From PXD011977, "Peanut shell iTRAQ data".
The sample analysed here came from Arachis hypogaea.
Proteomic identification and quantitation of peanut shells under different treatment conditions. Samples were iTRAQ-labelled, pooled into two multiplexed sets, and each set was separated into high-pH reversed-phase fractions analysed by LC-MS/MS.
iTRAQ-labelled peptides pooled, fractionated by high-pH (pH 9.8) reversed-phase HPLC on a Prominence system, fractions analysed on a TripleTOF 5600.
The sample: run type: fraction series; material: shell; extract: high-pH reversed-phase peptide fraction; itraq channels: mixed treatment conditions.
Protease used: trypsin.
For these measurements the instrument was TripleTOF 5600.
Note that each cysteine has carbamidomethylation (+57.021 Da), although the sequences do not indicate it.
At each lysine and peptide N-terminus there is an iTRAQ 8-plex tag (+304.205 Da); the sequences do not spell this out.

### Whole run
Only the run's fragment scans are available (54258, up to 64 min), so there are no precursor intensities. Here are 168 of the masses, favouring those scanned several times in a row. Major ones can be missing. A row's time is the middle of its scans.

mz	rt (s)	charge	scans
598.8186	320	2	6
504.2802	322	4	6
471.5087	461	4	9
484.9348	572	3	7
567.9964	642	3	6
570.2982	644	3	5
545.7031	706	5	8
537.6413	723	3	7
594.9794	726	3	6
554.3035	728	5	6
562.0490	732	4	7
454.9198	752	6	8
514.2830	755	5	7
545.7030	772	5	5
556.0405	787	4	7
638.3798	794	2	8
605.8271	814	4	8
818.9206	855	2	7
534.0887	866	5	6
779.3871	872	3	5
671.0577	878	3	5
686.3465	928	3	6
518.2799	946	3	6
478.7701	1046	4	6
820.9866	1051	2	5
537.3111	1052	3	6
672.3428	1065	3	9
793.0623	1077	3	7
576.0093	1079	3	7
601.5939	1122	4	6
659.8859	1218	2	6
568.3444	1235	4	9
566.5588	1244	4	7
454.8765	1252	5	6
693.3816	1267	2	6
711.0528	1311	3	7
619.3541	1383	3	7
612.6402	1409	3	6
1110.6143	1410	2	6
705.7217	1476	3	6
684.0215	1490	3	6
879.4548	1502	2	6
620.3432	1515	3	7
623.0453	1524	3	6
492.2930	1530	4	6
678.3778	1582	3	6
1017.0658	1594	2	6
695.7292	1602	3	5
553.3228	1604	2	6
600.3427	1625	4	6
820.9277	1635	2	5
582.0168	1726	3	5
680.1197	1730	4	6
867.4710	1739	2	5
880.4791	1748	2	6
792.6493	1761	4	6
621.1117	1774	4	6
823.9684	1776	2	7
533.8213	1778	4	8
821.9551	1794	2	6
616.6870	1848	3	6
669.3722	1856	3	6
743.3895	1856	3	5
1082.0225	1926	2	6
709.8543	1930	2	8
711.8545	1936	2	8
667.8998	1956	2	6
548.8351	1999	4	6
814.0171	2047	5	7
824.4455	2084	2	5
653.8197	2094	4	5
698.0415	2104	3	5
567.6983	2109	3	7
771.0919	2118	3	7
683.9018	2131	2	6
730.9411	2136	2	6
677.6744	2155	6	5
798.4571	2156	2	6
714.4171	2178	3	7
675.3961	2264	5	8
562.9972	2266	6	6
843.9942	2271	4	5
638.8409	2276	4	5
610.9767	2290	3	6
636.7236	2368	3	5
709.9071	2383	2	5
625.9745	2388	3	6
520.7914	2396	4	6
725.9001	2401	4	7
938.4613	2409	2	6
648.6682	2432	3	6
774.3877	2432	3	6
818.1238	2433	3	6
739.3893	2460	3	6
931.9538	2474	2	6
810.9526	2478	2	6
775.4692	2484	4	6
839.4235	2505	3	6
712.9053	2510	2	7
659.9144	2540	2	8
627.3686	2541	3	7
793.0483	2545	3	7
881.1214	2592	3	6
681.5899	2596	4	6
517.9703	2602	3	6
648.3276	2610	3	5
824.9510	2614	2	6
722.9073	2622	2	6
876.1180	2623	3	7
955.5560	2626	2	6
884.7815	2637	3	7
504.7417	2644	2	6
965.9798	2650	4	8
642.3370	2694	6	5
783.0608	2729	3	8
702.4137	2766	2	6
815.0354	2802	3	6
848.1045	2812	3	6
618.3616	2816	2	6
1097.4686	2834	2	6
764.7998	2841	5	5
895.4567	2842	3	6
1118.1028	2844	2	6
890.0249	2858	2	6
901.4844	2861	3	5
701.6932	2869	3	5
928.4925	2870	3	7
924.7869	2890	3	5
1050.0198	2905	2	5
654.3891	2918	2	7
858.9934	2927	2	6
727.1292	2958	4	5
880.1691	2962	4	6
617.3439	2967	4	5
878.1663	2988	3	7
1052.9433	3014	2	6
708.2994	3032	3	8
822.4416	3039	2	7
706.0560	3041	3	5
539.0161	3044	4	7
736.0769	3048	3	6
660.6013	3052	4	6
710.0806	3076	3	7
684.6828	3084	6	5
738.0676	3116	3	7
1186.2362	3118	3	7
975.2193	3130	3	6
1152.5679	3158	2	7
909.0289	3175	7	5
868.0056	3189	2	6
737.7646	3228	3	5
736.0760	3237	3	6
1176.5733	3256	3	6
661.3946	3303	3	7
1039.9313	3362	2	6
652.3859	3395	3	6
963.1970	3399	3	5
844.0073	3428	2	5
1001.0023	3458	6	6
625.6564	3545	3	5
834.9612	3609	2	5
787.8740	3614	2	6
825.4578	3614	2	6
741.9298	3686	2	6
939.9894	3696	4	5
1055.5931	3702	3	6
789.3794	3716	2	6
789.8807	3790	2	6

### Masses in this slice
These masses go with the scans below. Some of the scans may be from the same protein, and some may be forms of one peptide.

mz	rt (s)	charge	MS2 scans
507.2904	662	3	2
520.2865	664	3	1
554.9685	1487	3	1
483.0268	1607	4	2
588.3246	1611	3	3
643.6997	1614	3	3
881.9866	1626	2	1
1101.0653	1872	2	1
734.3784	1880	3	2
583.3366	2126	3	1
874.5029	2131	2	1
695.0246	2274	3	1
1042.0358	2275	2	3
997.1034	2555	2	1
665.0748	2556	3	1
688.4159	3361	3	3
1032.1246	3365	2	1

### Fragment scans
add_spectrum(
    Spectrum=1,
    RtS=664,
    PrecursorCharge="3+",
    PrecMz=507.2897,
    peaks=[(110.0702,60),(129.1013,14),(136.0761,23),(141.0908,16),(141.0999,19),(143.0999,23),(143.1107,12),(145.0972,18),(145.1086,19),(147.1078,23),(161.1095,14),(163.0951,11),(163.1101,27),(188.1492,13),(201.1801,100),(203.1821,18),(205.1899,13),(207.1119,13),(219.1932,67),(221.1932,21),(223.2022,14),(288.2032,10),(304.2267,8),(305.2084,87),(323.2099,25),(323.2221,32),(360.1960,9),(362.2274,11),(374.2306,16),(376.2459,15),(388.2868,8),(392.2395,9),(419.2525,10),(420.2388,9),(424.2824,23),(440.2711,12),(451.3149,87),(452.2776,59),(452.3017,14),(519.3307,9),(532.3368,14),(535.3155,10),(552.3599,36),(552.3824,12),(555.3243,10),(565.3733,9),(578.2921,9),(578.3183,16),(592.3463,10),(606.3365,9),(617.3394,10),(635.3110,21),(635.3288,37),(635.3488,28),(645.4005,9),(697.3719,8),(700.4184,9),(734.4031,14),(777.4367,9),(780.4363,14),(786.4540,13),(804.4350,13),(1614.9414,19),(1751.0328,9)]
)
Interpreted peaks: y1 +K = 451.3149; y2 +T = 552.3599; y4 +SF = 786.4540; b1 +S = 392.2395; b3 +N(+0.98)A = 578.3183; b4 +G = 635.3288; b5 +V = 734.4031; intact tag = 305.2084
Candidate sequences:
* SN(+0.98)AGVSFTK 95%
Protein: Mitochondrial outer membrane protein porin (Ahy_B04g073346, A0A444ZQB7)

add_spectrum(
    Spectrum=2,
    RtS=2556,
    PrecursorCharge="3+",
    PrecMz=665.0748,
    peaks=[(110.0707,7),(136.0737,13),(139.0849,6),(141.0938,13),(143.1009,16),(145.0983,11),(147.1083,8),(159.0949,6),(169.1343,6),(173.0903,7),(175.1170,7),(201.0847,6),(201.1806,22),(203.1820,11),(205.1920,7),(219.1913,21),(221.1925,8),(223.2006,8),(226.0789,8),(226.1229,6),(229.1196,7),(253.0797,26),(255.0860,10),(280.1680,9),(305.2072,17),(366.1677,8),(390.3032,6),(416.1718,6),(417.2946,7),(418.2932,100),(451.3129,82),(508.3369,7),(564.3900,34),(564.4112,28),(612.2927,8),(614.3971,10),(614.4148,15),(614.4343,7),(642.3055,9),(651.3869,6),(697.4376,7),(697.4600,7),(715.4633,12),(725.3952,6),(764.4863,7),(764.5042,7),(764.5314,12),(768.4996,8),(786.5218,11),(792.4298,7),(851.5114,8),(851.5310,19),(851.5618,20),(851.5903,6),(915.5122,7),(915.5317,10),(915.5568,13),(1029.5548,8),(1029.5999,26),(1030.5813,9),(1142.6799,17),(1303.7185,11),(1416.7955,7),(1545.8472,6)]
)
Interpreted peaks: y1 +K = 451.3129; y2 +L = 564.4112; y4 +SL = 764.5314; y5 +S = 851.5618; b1 +L = 418.2932; b3 +PV = 614.4148; b4 +T = 715.4633; b5 +A = 786.5218; b6 +E = 915.5568; b7 +N = 1029.5999; b8 +I = 1142.6799; b4-18 = 697.4600; b5-18 = 768.4996; a1 = 390.3032
Candidate sequences:
* LPVTAENISSLLK 99%
Protein: 60S acidic ribosomal protein (Ahy_A06g027731, A0A445CPM4)

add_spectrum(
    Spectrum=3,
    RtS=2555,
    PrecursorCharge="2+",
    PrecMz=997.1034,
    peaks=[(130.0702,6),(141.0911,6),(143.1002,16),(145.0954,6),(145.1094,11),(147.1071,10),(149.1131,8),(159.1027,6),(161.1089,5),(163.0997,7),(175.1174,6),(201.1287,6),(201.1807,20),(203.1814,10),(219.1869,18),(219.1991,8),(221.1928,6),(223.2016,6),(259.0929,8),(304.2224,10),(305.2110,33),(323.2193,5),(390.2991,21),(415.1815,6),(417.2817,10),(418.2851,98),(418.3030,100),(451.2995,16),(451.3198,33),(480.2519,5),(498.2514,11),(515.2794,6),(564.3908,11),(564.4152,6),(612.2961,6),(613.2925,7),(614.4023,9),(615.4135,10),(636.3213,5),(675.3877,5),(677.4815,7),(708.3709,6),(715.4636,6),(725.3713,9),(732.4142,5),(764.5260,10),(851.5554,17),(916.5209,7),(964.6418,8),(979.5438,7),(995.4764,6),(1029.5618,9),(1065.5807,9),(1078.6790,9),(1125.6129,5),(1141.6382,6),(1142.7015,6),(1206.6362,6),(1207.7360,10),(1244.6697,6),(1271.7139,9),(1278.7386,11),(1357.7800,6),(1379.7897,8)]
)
The same neutral mass as scan 2, in a different charge state and at about the same time. Shared peaks include scan 2's b1, b4, y1, y4 and y5.
Interpreted peaks: y1 +K = 451.3198; y3 +LL = 677.4815; y4 +S = 764.5260; y5 +S = 851.5554; y6 +I = 964.6418; y7 +N = 1078.6790; y8 +E = 1207.7360; y9 +A = 1278.7386; y10 +T = 1379.7897; b1 +L = 418.3030; b4 +PVT = 715.4636; a1 = 390.2991; intact tag = 305.2110
Candidate sequences:
* LPVTAENISSLLK 99%
Protein: 60S acidic ribosomal protein (Ahy_A06g027731, A0A445CPM4)

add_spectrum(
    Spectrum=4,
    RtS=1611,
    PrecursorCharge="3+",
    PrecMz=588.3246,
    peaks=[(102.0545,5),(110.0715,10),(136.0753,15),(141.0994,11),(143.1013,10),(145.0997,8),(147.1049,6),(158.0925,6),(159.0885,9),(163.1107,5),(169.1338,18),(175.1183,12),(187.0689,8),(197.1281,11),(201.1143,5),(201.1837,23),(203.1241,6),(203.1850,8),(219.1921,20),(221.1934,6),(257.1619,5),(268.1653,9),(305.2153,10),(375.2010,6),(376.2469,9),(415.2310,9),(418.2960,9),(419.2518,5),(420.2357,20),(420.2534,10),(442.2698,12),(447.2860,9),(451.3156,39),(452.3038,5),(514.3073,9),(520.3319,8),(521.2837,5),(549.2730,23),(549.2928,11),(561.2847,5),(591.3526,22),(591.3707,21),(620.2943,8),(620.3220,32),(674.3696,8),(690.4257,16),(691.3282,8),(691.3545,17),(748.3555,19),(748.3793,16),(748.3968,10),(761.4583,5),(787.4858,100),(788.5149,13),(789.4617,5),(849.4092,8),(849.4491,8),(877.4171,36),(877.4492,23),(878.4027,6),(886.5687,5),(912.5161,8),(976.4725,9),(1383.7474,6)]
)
Interpreted peaks: y1 +R = 175.1183; y4 +FVV = 520.3319; y5 +A = 591.3526; y6 +V = 690.4257; y7 +P = 787.4858; b1 +D = 420.2357; b2 +E = 549.2730; b3 +A = 620.3220; b4 +A = 691.3545; b5 +G = 748.3793; b6 +E = 877.4171; b7 +V = 976.4725; y1-17 = 158.0925; y2-17 = 257.1619; a2 = 521.2837; int(PVA) = 268.1653; int(PVAF) = 415.2310; imm E = 102.0545
Candidate sequences:
* DEAAGEVPVAFVVR 99%
Protein: Protein kinase domain-containing protein (Ahy_B04g068938, A0A444ZBC2)

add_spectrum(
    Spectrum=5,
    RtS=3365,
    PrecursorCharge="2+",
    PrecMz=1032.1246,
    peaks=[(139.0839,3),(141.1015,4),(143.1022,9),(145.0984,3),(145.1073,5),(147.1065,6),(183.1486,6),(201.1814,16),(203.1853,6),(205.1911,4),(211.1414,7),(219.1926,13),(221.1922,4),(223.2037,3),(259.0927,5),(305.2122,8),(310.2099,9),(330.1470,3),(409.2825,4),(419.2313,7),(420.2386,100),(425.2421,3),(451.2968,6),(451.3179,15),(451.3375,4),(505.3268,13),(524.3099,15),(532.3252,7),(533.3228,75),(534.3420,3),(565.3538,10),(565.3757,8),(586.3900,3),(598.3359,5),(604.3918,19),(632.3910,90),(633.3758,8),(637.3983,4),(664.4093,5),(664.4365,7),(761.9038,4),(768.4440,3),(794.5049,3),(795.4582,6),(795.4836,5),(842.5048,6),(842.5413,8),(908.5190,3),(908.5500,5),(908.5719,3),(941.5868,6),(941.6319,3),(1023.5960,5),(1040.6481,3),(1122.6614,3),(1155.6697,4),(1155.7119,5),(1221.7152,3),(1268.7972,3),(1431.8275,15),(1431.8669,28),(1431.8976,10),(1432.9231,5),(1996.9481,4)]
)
Interpreted peaks: y1 +K = 451.3179; y2 +N = 565.3538; y3 +V = 664.4365; y4 +M = 795.4582; y5 +I = 908.5500; y6 +D = 1023.5960; y7 +V = 1122.6614; y8 +V = 1221.7152; y10 +PI = 1431.8669; b1 +D = 420.2386; b2 +L = 533.3228; b3 +V = 632.3910; b5 +PI = 842.5413; b6 +V = 941.5868; b7 +V = 1040.6481; b8 +D = 1155.7119; b9 +I = 1268.7972; a2 = 505.3268; a3 = 604.3918; int(LVP) = 310.2099; int(VPIV) = 409.2825; int(PIVVD) = 524.3099; intact tag = 305.2122
Candidate sequences:
* DLVPIVVDIMVNK 99%
Protein: Ferredoxin--nitrite reductase, chloroplastic (Ahy_B10g103087, A0A444X377)

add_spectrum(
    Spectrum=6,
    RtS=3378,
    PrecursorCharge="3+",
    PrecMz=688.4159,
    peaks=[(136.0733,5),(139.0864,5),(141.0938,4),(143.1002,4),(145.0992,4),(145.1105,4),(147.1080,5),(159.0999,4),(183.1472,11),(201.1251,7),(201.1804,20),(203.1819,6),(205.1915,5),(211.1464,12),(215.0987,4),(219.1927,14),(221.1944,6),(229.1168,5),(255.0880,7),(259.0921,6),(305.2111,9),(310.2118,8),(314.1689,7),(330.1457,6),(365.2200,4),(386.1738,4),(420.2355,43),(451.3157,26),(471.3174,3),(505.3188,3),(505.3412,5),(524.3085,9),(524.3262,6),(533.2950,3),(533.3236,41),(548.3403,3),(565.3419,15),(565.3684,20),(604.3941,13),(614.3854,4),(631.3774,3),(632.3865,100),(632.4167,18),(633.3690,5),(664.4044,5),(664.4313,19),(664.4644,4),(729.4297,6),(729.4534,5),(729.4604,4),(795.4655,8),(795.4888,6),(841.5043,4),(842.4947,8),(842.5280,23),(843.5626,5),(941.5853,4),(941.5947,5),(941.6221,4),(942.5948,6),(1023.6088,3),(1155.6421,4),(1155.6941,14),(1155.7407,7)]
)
Same neutral mass as scan 5, in a different charge state and at about the same time. Shared peaks include that scan's b2, b3, b5, b6, b8, y1, y3 and y4.
Interpreted peaks: y1 +K = 451.3157; y2 +N = 565.3684; y3 +V = 664.4313; y4 +M = 795.4655; b1 +D = 420.2355; b2 +L = 533.3236; b3 +V = 632.3865; b4 +P = 729.4534; b5 +I = 842.5280; b6 +V = 941.5947; b8 +VD = 1155.6941; y2-17 = 548.3403; b3-18 = 614.3854; a2 = 505.3188; a3 = 604.3941; int(DI-28) = 201.1251; int(DI) = 229.1168; int(LVP) = 310.2118; int(VVD) = 314.1689; int(PIVVD) = 524.3085; intact tag = 305.2111; b6 13C = 942.5948
Candidate sequences:
* DLVPIVVDIMVNK 99%
Protein: Ferredoxin--nitrite reductase, chloroplastic (Ahy_B10g103087, A0A444X377)

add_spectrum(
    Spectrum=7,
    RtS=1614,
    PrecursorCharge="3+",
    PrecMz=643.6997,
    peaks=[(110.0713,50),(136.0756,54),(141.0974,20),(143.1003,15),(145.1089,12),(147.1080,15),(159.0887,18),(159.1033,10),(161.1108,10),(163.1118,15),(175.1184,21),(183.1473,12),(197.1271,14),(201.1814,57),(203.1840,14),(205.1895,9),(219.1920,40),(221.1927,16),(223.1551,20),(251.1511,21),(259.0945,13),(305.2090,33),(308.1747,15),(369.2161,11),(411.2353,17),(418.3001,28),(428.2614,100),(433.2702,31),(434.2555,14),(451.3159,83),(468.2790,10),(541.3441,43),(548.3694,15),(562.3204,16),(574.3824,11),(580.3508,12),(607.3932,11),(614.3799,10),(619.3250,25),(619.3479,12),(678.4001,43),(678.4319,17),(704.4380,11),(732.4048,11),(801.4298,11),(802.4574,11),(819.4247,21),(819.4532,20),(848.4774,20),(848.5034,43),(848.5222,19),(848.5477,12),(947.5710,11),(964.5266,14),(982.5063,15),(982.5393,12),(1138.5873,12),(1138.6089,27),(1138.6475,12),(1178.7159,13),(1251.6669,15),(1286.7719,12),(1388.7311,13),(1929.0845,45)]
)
Interpreted peaks: y1 +R = 175.1184; y4 +PVG = 428.2614; y5 +I = 541.3441; y6 +H = 678.4001; y8 +GI = 848.5034; y9 +V = 947.5710; b1 +Q = 433.2702; b2 +E = 562.3204; b3 +G = 619.3250; b4 +L = 732.4048; b5 +S = 819.4532; b6 +Y = 982.5063; b8 +VG = 1138.6089; b9 +I = 1251.6669; b10 +H = 1388.7311; y4-17 = 411.2353; b5-18 = 801.4298; precursor = 1929.0845; int(PV) = 197.1271; int(IH-28) = 223.1551; int(IH) = 251.1511; imm H = 110.0713; imm Y = 136.0756; intact tag = 305.2090
Candidate sequences:
* QEGLSYVGIHIPVGR 99%
Protein: Ferredoxin--nitrite reductase, chloroplastic (Ahy_B10g103087, A0A444X377)

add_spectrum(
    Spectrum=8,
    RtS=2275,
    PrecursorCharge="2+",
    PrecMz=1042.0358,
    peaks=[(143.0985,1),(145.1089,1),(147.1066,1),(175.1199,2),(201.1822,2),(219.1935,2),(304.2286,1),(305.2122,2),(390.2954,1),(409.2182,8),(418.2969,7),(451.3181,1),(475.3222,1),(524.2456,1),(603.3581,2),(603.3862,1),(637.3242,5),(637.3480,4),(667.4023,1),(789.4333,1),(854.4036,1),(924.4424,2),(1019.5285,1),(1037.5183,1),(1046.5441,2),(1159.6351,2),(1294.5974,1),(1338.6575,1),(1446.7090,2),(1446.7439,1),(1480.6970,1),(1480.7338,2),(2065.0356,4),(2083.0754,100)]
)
Interpreted peaks: y1 +R = 175.1199; y3 +FS = 409.2182; y4 +D = 524.2456; y5 +L = 637.3242; y8 +ATD = 924.4424; y9 +L = 1037.5183; y13 = 1480.6970; b1 +L = 418.2969; b2 +G = 475.3222; b3 +Q = 603.3862; b5 +GE = 789.4333; b7 +QE = 1046.5441; b8 +L = 1159.6351; b11 +ATD = 1446.7439; y9-18 = 1019.5285; a1 = 390.2954; precursor = 2083.0754; intact tag = 305.2122
Candidate sequences:
* LGQGEQELATDLDFSR 99%
Protein: Intron-binding protein aquarius (Ahy_B02g059565, A0A445AGU3)

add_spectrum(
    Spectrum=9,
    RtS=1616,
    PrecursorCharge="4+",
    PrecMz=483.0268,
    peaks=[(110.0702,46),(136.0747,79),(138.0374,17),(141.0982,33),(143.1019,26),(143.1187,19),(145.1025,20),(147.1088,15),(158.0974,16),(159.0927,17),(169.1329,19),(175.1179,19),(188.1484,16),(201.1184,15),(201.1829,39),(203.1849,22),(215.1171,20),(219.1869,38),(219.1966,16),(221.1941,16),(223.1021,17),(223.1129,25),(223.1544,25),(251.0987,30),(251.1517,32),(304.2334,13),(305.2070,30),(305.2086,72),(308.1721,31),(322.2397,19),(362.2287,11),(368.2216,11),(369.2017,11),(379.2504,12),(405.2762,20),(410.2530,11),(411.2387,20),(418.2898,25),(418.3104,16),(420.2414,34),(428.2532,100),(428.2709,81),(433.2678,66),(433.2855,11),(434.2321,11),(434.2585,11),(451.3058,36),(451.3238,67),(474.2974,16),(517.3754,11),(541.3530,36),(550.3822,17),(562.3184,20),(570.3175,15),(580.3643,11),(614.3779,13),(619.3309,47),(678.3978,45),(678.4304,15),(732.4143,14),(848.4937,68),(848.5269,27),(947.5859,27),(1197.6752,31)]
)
Same neutral mass as scan 7, in a different charge state and at about the same time. Recurring here: scan 7's b3, b4, y1, y4, y5, y6, y8 and y9.
Interpreted peaks: y1 +R = 175.1179; y4 +PVG = 428.2532; y5 +I = 541.3530; y6 +H = 678.3978; y8 +GI = 848.4937; y9 +V = 947.5859; y9^2 = 474.2974; y11 +SY = 1197.6752; b1 +Q = 433.2678; b2 +E = 562.3184; b3 +G = 619.3309; b4 +L = 732.4143; y2-17 = 215.1171; y4-17 = 411.2387; a1 = 405.2762; int(GIH) = 308.1721; imm H = 110.0702; imm Y = 136.0747; intact tag = 305.2086
Candidate sequences:
* QEGLSYVGIHIPVGR 99%
Protein: Ferredoxin--nitrite reductase, chloroplastic (Ahy_B10g103087, A0A444X377)

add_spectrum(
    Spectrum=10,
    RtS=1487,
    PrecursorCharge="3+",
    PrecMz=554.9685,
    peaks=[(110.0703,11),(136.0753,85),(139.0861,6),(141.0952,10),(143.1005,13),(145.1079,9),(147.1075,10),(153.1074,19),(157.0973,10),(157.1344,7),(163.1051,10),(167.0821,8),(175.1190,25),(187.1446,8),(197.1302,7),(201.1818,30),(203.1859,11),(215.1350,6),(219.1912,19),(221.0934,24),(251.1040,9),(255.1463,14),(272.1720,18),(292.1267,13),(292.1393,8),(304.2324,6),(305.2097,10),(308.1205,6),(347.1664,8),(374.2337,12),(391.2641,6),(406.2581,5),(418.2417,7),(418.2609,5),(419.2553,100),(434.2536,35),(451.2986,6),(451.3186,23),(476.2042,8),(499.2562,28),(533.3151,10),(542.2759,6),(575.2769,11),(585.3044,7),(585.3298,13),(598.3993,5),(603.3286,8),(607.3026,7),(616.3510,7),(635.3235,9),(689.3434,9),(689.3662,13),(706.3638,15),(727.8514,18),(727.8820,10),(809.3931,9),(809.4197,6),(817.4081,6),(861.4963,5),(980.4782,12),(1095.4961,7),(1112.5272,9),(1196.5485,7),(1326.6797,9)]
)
Interpreted peaks: y1 +R = 175.1190; y3 +GD = 347.1664; y4 +E = 476.2042; y5 +V = 575.2769; b1 +E = 434.2536; b5 = 861.4963; a1 = 406.2581; intact tag = 305.2097
Candidate sequences:
* EVTLNNLVEGDR 90%
Protein: UDP-glycosyltransferase (Ahy_A04g017546, A0A445DBE6)

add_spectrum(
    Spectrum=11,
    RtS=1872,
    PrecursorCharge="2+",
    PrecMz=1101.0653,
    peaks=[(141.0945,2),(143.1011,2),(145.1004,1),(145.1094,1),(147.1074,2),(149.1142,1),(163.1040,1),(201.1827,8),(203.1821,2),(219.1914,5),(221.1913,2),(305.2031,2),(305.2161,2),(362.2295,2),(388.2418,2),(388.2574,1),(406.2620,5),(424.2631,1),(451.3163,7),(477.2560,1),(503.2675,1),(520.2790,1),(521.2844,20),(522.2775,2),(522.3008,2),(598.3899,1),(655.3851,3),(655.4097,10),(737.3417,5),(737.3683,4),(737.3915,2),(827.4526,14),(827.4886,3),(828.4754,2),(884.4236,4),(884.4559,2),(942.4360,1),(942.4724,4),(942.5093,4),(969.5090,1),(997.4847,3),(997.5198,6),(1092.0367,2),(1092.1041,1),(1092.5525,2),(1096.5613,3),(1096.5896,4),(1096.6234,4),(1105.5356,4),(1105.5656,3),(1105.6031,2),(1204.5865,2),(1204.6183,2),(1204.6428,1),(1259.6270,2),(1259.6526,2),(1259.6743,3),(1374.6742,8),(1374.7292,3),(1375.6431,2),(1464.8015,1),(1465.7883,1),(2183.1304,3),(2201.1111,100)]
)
Interpreted peaks: y1 +K = 451.3163; y2 +F = 598.3899; y3 +G = 655.4097; y5 +GD = 827.4526; y6 +N(+0.98) = 942.4724; y7 +Y = 1105.5356; y8 +V = 1204.6183; b1 +T = 406.2620; b2 +N(+0.98) = 521.2844; b4 +TD = 737.3683; b5 +F = 884.4236; b6 +L = 997.5198; b7 +V = 1096.5896; b8 +Y = 1259.6526; b9 +N(+0.98) = 1374.6742; b2-18 = 503.2675; precursor-17^2 = 1092.5525; intact tag = 305.2161
Candidate sequences:
* TN(+0.98)TDFLVYN(+0.98)GDGFK 99%
Protein: 23 kDa subunit of oxygen evolving system of photosystem II (Ahy_A07g035371, A0A445CDV1)

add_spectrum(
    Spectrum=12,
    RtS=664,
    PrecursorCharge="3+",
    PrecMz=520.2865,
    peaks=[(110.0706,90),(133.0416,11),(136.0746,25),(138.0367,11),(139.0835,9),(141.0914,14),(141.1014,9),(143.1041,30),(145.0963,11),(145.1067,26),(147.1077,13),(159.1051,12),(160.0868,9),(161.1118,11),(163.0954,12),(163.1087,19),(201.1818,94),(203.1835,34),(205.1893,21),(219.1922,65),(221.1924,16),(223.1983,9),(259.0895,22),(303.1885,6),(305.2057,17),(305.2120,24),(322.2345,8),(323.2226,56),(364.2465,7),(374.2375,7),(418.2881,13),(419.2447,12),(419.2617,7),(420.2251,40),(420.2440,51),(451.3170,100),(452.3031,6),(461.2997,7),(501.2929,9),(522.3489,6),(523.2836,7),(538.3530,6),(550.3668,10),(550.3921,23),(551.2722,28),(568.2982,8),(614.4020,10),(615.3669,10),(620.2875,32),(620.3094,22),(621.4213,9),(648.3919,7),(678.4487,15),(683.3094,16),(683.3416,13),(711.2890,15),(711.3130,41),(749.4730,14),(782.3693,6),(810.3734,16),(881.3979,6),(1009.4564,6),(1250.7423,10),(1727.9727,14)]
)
Interpreted peaks: y1 +K = 451.3170; y2 +V = 550.3921; y3 +A = 621.4213; y4 +G = 678.4487; y5 +A = 749.4730; b1 +D = 420.2440; b2 +M = 551.2722; b3 +C = 711.3130; b4 +V = 810.3734; b7 +AGA = 1009.4564; a2 = 523.2836; a3 = 683.3094; imm C(cam) = 133.0416; intact tag = 305.2120
Candidate sequences:
* DMCVAGAVK 99%
Protein: Aspergillus nuclease S1 (Ahy_B03g063310, A0A444ZXD9)

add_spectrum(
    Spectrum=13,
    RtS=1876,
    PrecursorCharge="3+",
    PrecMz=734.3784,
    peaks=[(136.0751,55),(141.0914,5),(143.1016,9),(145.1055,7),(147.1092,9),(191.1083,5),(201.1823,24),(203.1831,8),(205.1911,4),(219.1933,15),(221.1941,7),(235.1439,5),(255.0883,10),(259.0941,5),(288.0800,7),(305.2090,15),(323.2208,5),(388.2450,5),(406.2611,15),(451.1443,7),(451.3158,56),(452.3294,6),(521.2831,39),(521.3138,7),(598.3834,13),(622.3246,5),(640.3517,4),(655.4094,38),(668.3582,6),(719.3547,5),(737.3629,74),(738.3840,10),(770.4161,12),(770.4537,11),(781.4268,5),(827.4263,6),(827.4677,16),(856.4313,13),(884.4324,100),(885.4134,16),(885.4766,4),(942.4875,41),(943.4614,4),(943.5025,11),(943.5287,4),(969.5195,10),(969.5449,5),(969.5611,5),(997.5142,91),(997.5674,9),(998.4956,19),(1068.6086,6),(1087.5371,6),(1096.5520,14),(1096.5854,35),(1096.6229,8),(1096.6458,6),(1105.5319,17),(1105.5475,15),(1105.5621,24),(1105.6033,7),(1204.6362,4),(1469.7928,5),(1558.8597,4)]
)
The same neutral mass as scan 11, at another charge and at about the same time. Recurring here: scan 11's b6, b7, y1, y2, y3, y5, y6 and y7.
Interpreted peaks: y1 +K = 451.3158; y2 +F = 598.3834; y3 +G = 655.4094; y5 +GD = 827.4677; y6 +N(+0.98) = 942.4875; y7 +Y = 1105.5475; b1 +T = 406.2611; b2 +N(+0.98) = 521.2831; b4 +TD = 737.3629; b5 +F = 884.4324; b6 +L = 997.5142; b7 +V = 1096.5854; y7-18 = 1087.5371; b4-18 = 719.3547; a5 = 856.4313; a6 = 969.5195; int(YN(+0.98)GD) = 451.1443; imm Y = 136.0751
Candidate sequences:
* TN(+0.98)TDFLVYN(+0.98)GDGFK 99%
Protein: 23 kDa subunit of oxygen evolving system of photosystem II (Ahy_A07g035371, A0A445CDV1)

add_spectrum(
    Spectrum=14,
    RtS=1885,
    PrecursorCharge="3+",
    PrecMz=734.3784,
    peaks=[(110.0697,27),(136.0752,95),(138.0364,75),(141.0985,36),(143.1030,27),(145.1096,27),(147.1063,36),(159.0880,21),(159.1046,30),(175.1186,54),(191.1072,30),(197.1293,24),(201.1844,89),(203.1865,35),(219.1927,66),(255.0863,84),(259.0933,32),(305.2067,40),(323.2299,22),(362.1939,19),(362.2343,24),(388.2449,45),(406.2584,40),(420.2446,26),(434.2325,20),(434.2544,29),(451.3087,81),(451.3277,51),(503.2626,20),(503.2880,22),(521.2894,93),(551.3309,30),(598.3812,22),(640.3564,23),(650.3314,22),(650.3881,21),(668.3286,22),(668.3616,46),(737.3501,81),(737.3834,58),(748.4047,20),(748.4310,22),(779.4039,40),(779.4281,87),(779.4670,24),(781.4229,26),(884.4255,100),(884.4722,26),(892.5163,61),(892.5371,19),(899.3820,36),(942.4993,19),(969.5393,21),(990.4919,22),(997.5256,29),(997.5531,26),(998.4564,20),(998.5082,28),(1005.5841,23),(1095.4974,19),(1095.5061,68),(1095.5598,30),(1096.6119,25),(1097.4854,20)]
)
The same precursor as scan 13 and at about the same time. Shared peaks include that scan's b1, b2, b4, b5, b6, y2 and y6.
Interpreted peaks: y2 +FK = 598.3812; y6 = 942.4993; b1 +T = 406.2584; b2 +N(+0.98) = 521.2894; b4 +TD = 737.3501; b5 +F = 884.4255; b6 +L = 997.5256; imm Y = 136.0752
Candidate sequences:
* TN(+0.98)TDFLVYN(+0.98)GDGFK 90%
* TN(+0.98)TDFLVYNGDGFK as its M+1 isotope 5%
A deamidated peptide is hard to tell from a heavier isotope of the unmodified one.
Protein: 23 kDa subunit of oxygen evolving system of photosystem II (Ahy_A07g035371, A0A445CDV1)

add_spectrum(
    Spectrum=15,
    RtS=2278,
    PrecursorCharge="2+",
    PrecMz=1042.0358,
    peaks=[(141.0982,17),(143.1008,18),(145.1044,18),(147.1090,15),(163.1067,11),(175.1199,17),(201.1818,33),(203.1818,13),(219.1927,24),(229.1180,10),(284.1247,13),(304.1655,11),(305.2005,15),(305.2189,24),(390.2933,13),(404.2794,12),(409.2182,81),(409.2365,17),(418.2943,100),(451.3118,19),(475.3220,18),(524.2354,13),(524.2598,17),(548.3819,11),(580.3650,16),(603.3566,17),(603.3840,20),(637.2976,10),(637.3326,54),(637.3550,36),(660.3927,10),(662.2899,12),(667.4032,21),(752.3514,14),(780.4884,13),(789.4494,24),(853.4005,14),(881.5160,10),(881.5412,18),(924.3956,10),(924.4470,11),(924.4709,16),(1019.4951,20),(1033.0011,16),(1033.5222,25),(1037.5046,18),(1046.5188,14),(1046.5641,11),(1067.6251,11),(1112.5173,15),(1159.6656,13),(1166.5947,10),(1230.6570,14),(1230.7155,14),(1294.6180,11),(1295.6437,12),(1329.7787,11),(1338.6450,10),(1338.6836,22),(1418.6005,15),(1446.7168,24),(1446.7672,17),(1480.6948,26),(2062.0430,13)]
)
The same precursor as scan 8 and at about the same time. Recurring here: scan 8's b3, b5, b11, y1, y3, y5, y8 and y13.
Interpreted peaks: y1 +R = 175.1199; y3 +FS = 409.2182; y5 +LD = 637.3326; y6 +D = 752.3514; y7 +T = 853.4005; y8 +A = 924.4470; y11 +QEL = 1294.6180; y13 +GE = 1480.6948; b1 +L = 418.2943; b2 +G = 475.3220; b3 +Q = 603.3840; b4 +G = 660.3927; b5 +E = 789.4494; b9 = 1230.6570; b11 +TD = 1446.7168; precursor-17^2 = 1033.5222
Candidate sequences:
* LGQGEQELATDLDFSR 99%
Protein: Intron-binding protein aquarius (Ahy_B02g059565, A0A445AGU3)

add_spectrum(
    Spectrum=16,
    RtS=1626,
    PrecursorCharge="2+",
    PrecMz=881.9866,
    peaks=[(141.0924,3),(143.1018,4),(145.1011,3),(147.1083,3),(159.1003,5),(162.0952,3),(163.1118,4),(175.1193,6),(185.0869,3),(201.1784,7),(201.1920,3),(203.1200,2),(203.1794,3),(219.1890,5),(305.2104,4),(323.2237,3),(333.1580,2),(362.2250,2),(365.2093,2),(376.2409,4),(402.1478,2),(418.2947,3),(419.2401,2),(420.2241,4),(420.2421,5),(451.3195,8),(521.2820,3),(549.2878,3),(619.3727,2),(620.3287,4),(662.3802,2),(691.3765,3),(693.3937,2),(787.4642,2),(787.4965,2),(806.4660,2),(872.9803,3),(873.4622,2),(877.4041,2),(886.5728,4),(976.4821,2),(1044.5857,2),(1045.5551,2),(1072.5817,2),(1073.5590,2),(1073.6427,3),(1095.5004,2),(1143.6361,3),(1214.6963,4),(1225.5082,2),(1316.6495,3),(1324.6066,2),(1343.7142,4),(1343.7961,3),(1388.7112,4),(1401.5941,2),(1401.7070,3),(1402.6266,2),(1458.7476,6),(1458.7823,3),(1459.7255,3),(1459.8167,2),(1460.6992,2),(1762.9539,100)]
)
The same neutral mass as scan 4, in a different charge state and at about the same time. Recurring here: scan 4's b1, b3, b6, b7, y1 and y7.
Interpreted peaks: y1 +R = 175.1193; y7 = 787.4965; y8 +V = 886.5728; y11 +AGE = 1143.6361; y12 +A = 1214.6963; y13 +E = 1343.7142; b1 +D = 420.2421; b2 +E = 549.2878; b3 +A = 620.3287; b6 +AGE = 877.4041; b7 +V = 976.4821; b8 +P = 1073.5590; a2 = 521.2820; a8 = 1045.5551; precursor-18^2 = 872.9803; precursor-17^2 = 873.4622
Candidate sequences:
* DEAAGEVPVAFVVR 99%
Protein: Protein kinase domain-containing protein (Ahy_B04g068938, A0A444ZBC2)

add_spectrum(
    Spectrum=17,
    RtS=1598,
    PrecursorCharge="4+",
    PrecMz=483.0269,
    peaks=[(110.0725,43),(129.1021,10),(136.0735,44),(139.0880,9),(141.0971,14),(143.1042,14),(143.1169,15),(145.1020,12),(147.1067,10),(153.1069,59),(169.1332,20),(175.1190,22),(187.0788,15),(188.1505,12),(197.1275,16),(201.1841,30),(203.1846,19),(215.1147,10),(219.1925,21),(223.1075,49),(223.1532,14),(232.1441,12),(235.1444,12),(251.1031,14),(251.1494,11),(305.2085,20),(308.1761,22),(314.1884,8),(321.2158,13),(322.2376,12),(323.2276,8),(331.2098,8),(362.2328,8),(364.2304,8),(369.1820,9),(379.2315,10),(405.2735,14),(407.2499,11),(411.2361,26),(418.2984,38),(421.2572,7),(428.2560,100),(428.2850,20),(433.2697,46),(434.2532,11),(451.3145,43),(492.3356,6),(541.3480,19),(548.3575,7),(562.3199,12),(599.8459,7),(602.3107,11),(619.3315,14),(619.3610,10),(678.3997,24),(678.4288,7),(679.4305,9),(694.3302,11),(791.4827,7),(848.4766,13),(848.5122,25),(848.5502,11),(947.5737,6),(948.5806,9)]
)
Same precursor as scan 9 and at about the same time. The peaks in common include scan 9's b2, b3, y1, y4, y5, y6, y8 and y9.
Interpreted peaks: y1 +R = 175.1190; y2 +G = 232.1441; y3 +V = 331.2098; y4 +P = 428.2560; y5 +I = 541.3480; y6 +H = 678.3997; y7 +I = 791.4827; y8 +G = 848.5122; y9 +V = 947.5737; b1 +Q = 433.2697; b2 +E = 562.3199; b3 +G = 619.3315; y2-17 = 215.1147; y3-17 = 314.1884; y4-17 = 411.2361; b3-17 = 602.3107; a1 = 405.2735; int(GIHI) = 421.2572; imm H = 110.0725; imm Y = 136.0735
Candidate sequences:
* QEGLSYVGIHIPVGR 99%
Protein: Ferredoxin--nitrite reductase, chloroplastic (Ahy_B10g103087, A0A444X377)

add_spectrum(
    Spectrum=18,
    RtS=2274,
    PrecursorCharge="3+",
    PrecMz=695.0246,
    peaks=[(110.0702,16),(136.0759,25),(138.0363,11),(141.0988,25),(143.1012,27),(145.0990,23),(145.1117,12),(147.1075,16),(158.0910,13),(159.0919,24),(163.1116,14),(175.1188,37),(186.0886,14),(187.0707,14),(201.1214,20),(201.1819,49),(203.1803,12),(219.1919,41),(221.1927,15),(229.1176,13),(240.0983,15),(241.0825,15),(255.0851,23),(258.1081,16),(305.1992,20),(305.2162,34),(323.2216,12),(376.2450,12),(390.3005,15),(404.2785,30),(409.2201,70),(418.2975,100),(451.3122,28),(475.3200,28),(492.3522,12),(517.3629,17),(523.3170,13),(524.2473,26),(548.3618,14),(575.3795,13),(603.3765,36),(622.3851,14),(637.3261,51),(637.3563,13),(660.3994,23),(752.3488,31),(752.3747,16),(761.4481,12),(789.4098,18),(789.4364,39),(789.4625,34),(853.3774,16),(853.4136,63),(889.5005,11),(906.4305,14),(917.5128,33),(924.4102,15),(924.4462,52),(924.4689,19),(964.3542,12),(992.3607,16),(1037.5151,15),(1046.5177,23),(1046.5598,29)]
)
The same neutral mass as scan 8, at another charge and at about the same time. Recurring here: that scan's b5, b7, y1, y3, y4, y5, y8 and y9.
Interpreted peaks: y1 +R = 175.1188; y3 +FS = 409.2201; y4 +D = 524.2473; y5 +L = 637.3261; y6 +D = 752.3488; y7 +T = 853.4136; y8 +A = 924.4462; y9 +L = 1037.5151; b1 +L = 418.2975; b2 +G = 475.3200; b3 +Q = 603.3765; b4 +G = 660.3994; b5 +E = 789.4364; b6 +Q = 917.5128; b7 +E = 1046.5598; y1-17 = 158.0910; y8-18 = 906.4305; a1 = 390.3005; a3 = 575.3795; a5 = 761.4481; a6 = 889.5005; int(GQ) = 186.0886; int(GE) = 187.0707; int(DL) = 229.1176; int(EQ-18) = 240.0983; int(EQ) = 258.1081
Candidate sequences:
* LGQGEQELATDLDFSR 99%
Protein: Intron-binding protein aquarius (Ahy_B02g059565, A0A445AGU3)

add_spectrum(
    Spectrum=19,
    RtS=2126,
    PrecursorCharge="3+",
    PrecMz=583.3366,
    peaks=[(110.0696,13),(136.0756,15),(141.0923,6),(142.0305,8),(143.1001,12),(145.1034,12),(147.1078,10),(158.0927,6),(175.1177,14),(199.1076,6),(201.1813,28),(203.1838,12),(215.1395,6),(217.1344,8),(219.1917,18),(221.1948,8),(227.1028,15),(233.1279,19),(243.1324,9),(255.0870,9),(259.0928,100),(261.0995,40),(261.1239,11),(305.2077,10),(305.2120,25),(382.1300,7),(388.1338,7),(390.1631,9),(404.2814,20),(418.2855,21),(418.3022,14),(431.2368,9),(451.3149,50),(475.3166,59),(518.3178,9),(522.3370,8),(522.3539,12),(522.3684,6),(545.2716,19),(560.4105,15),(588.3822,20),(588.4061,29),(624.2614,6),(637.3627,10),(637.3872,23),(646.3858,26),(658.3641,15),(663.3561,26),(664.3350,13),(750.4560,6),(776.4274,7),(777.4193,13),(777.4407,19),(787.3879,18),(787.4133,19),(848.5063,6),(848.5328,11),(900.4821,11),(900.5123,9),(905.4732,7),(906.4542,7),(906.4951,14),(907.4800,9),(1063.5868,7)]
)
Interpreted peaks: y1 +R = 175.1177; y4 +AQG = 431.2368; y5 +N = 545.2716; y6 +L = 658.3641; y7 +E = 787.4133; y8 +I = 900.4821; b1 +L = 418.3022; b2 +G = 475.3166; b3 +I = 588.4061; b5 +PY = 848.5063; y1-17 = 158.0927; a3 = 560.4105; imm Y = 136.0756; intact tag = 305.2120
Candidate sequences:
* LGIPYIELNAQGR 99%
Protein: Intron-binding protein aquarius (Ahy_B02g059565, A0A445AGU3)

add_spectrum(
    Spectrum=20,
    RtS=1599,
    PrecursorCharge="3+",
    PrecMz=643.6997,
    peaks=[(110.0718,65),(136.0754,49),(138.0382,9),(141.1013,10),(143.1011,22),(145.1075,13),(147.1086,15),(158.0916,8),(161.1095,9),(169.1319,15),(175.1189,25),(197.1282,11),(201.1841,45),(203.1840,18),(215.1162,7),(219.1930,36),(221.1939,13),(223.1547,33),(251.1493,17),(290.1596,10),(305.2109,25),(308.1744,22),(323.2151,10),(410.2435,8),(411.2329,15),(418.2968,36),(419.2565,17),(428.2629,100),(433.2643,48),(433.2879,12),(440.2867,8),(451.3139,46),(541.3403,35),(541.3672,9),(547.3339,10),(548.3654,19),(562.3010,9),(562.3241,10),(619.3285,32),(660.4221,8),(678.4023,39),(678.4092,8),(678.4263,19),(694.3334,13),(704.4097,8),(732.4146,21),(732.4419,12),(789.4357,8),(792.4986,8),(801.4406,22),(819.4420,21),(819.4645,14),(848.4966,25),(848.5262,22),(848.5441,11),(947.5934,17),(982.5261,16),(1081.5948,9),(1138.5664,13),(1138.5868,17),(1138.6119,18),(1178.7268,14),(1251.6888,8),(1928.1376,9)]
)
Same precursor as scan 7 and at about the same time. The peaks in common include that scan's b6, b8, b9, y1, y4, y5, y6 and y8.
Interpreted peaks: y1 +R = 175.1189; y4 +PVG = 428.2629; y5 +I = 541.3403; y6 +H = 678.4023; y8 +GI = 848.4966; y9 +V = 947.5934; b1 +Q = 433.2643; b2 +E = 562.3241; b3 +G = 619.3285; b4 +L = 732.4146; b5 +S = 819.4420; b6 +Y = 982.5261; b7 +V = 1081.5948; b8 +G = 1138.6119; b9 +I = 1251.6888; y1-17 = 158.0916; y2-17 = 215.1162; y4-17 = 411.2329; b5-18 = 801.4406; int(PV-28) = 169.1319; int(PV) = 197.1282; int(IH-28) = 223.1547; int(IH) = 251.1493; int(GIH) = 308.1744; imm H = 110.0718; imm Y = 136.0754; intact tag = 305.2109
Candidate sequences:
* QEGLSYVGIHIPVGR 99%
Protein: Ferredoxin--nitrite reductase, chloroplastic (Ahy_B10g103087, A0A444X377)

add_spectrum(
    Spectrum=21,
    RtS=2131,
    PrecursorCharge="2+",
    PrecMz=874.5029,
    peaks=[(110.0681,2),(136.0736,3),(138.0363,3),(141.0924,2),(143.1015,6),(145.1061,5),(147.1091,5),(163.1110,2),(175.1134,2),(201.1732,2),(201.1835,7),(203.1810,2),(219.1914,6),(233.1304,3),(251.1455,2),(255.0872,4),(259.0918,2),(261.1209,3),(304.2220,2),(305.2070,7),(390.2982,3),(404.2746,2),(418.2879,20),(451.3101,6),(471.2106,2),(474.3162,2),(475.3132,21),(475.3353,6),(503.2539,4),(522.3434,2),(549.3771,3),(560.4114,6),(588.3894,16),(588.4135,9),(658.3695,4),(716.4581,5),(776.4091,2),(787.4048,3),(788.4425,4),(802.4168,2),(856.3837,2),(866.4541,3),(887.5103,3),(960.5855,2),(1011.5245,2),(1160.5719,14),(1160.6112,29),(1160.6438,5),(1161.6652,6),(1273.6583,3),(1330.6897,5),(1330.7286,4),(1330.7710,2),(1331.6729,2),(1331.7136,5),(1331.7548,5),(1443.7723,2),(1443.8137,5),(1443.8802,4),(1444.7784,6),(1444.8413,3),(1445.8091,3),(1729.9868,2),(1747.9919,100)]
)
Same neutral mass as scan 19, at another charge and at about the same time. The peaks in common include scan 19's b2, b3, y6 and y7.
Interpreted peaks: y6 = 658.3695; y7 +E = 787.4048; y10 +PYI = 1160.6112; y12 +GI = 1330.7286; b2 +LG = 475.3132; b3 +I = 588.4135; a1 = 390.2982; a3 = 560.4114; int(PYIE) = 503.2539; imm Y = 136.0736
Candidate sequences:
* LGIPYIELNAQGR 90%
Protein: Intron-binding protein aquarius (Ahy_B02g059565, A0A445AGU3)

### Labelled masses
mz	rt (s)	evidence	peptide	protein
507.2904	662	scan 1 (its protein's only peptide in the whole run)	SN(+0.98)AGVSFTK	Mitochondrial outer membrane protein porin (A0A444ZQB7) (rests on one peptide)
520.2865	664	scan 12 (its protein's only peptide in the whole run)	DMCVAGAVK	Aspergillus nuclease S1 (A0A444ZXD9) (rests on one peptide)
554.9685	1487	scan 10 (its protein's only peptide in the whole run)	EVTLNNLVEGDR	UDP-glycosyltransferase (A0A445DBE6) (rests on one peptide)
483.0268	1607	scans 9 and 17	QEGLSYVGIHIPVGR	Ferredoxin--nitrite reductase, chloroplastic (A0A444X377)
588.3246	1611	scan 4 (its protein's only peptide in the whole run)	DEAAGEVPVAFVVR	Protein kinase domain-containing protein (A0A444ZBC2) (rests on one peptide)
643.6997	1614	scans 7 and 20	QEGLSYVGIHIPVGR	Ferredoxin--nitrite reductase, chloroplastic (A0A444X377)
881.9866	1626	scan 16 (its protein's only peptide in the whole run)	DEAAGEVPVAFVVR	Protein kinase domain-containing protein (A0A444ZBC2) (rests on one peptide)
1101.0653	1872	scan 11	TN(+0.98)TDFLVYN(+0.98)GDGFK	23 kDa subunit of oxygen evolving system of photosystem II (A0A445CDV1)
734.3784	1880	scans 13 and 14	TN(+0.98)TDFLVYN(+0.98)GDGFK	23 kDa subunit of oxygen evolving system of photosystem II (A0A445CDV1)
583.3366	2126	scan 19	LGIPYIELNAQGR	Intron-binding protein aquarius (A0A445AGU3)
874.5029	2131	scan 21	LGIPYIELNAQGR	Intron-binding protein aquarius (A0A445AGU3)
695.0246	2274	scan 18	LGQGEQELATDLDFSR	Intron-binding protein aquarius (A0A445AGU3)
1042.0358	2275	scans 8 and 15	LGQGEQELATDLDFSR	Intron-binding protein aquarius (A0A445AGU3)
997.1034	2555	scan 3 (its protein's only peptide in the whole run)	LPVTAENISSLLK	60S acidic ribosomal protein (A0A445CPM4) (rests on one peptide)
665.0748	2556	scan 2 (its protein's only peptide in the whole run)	LPVTAENISSLLK	60S acidic ribosomal protein (A0A445CPM4) (rests on one peptide)
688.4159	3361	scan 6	DLVPIVVDIMVNK	Ferredoxin--nitrite reductase, chloroplastic (A0A444X377)
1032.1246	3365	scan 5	DLVPIVVDIMVNK	Ferredoxin--nitrite reductase, chloroplastic (A0A444X377)

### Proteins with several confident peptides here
- Scans 5, 6, 7, 9, 17 and 20: 2 peptides of Ferredoxin--nitrite reductase, chloroplastic (Ahy_B10g103087, A0A444X377). These scans cover residues 392-406 and 569-581 of its 594 residues.
- Scans 8, 15, 18, 19 and 21: 2 peptides of Intron-binding protein aquarius (Ahy_B02g059565, A0A445AGU3). These scans cover residues 940-955 and 1184-1196 of its 1571 residues.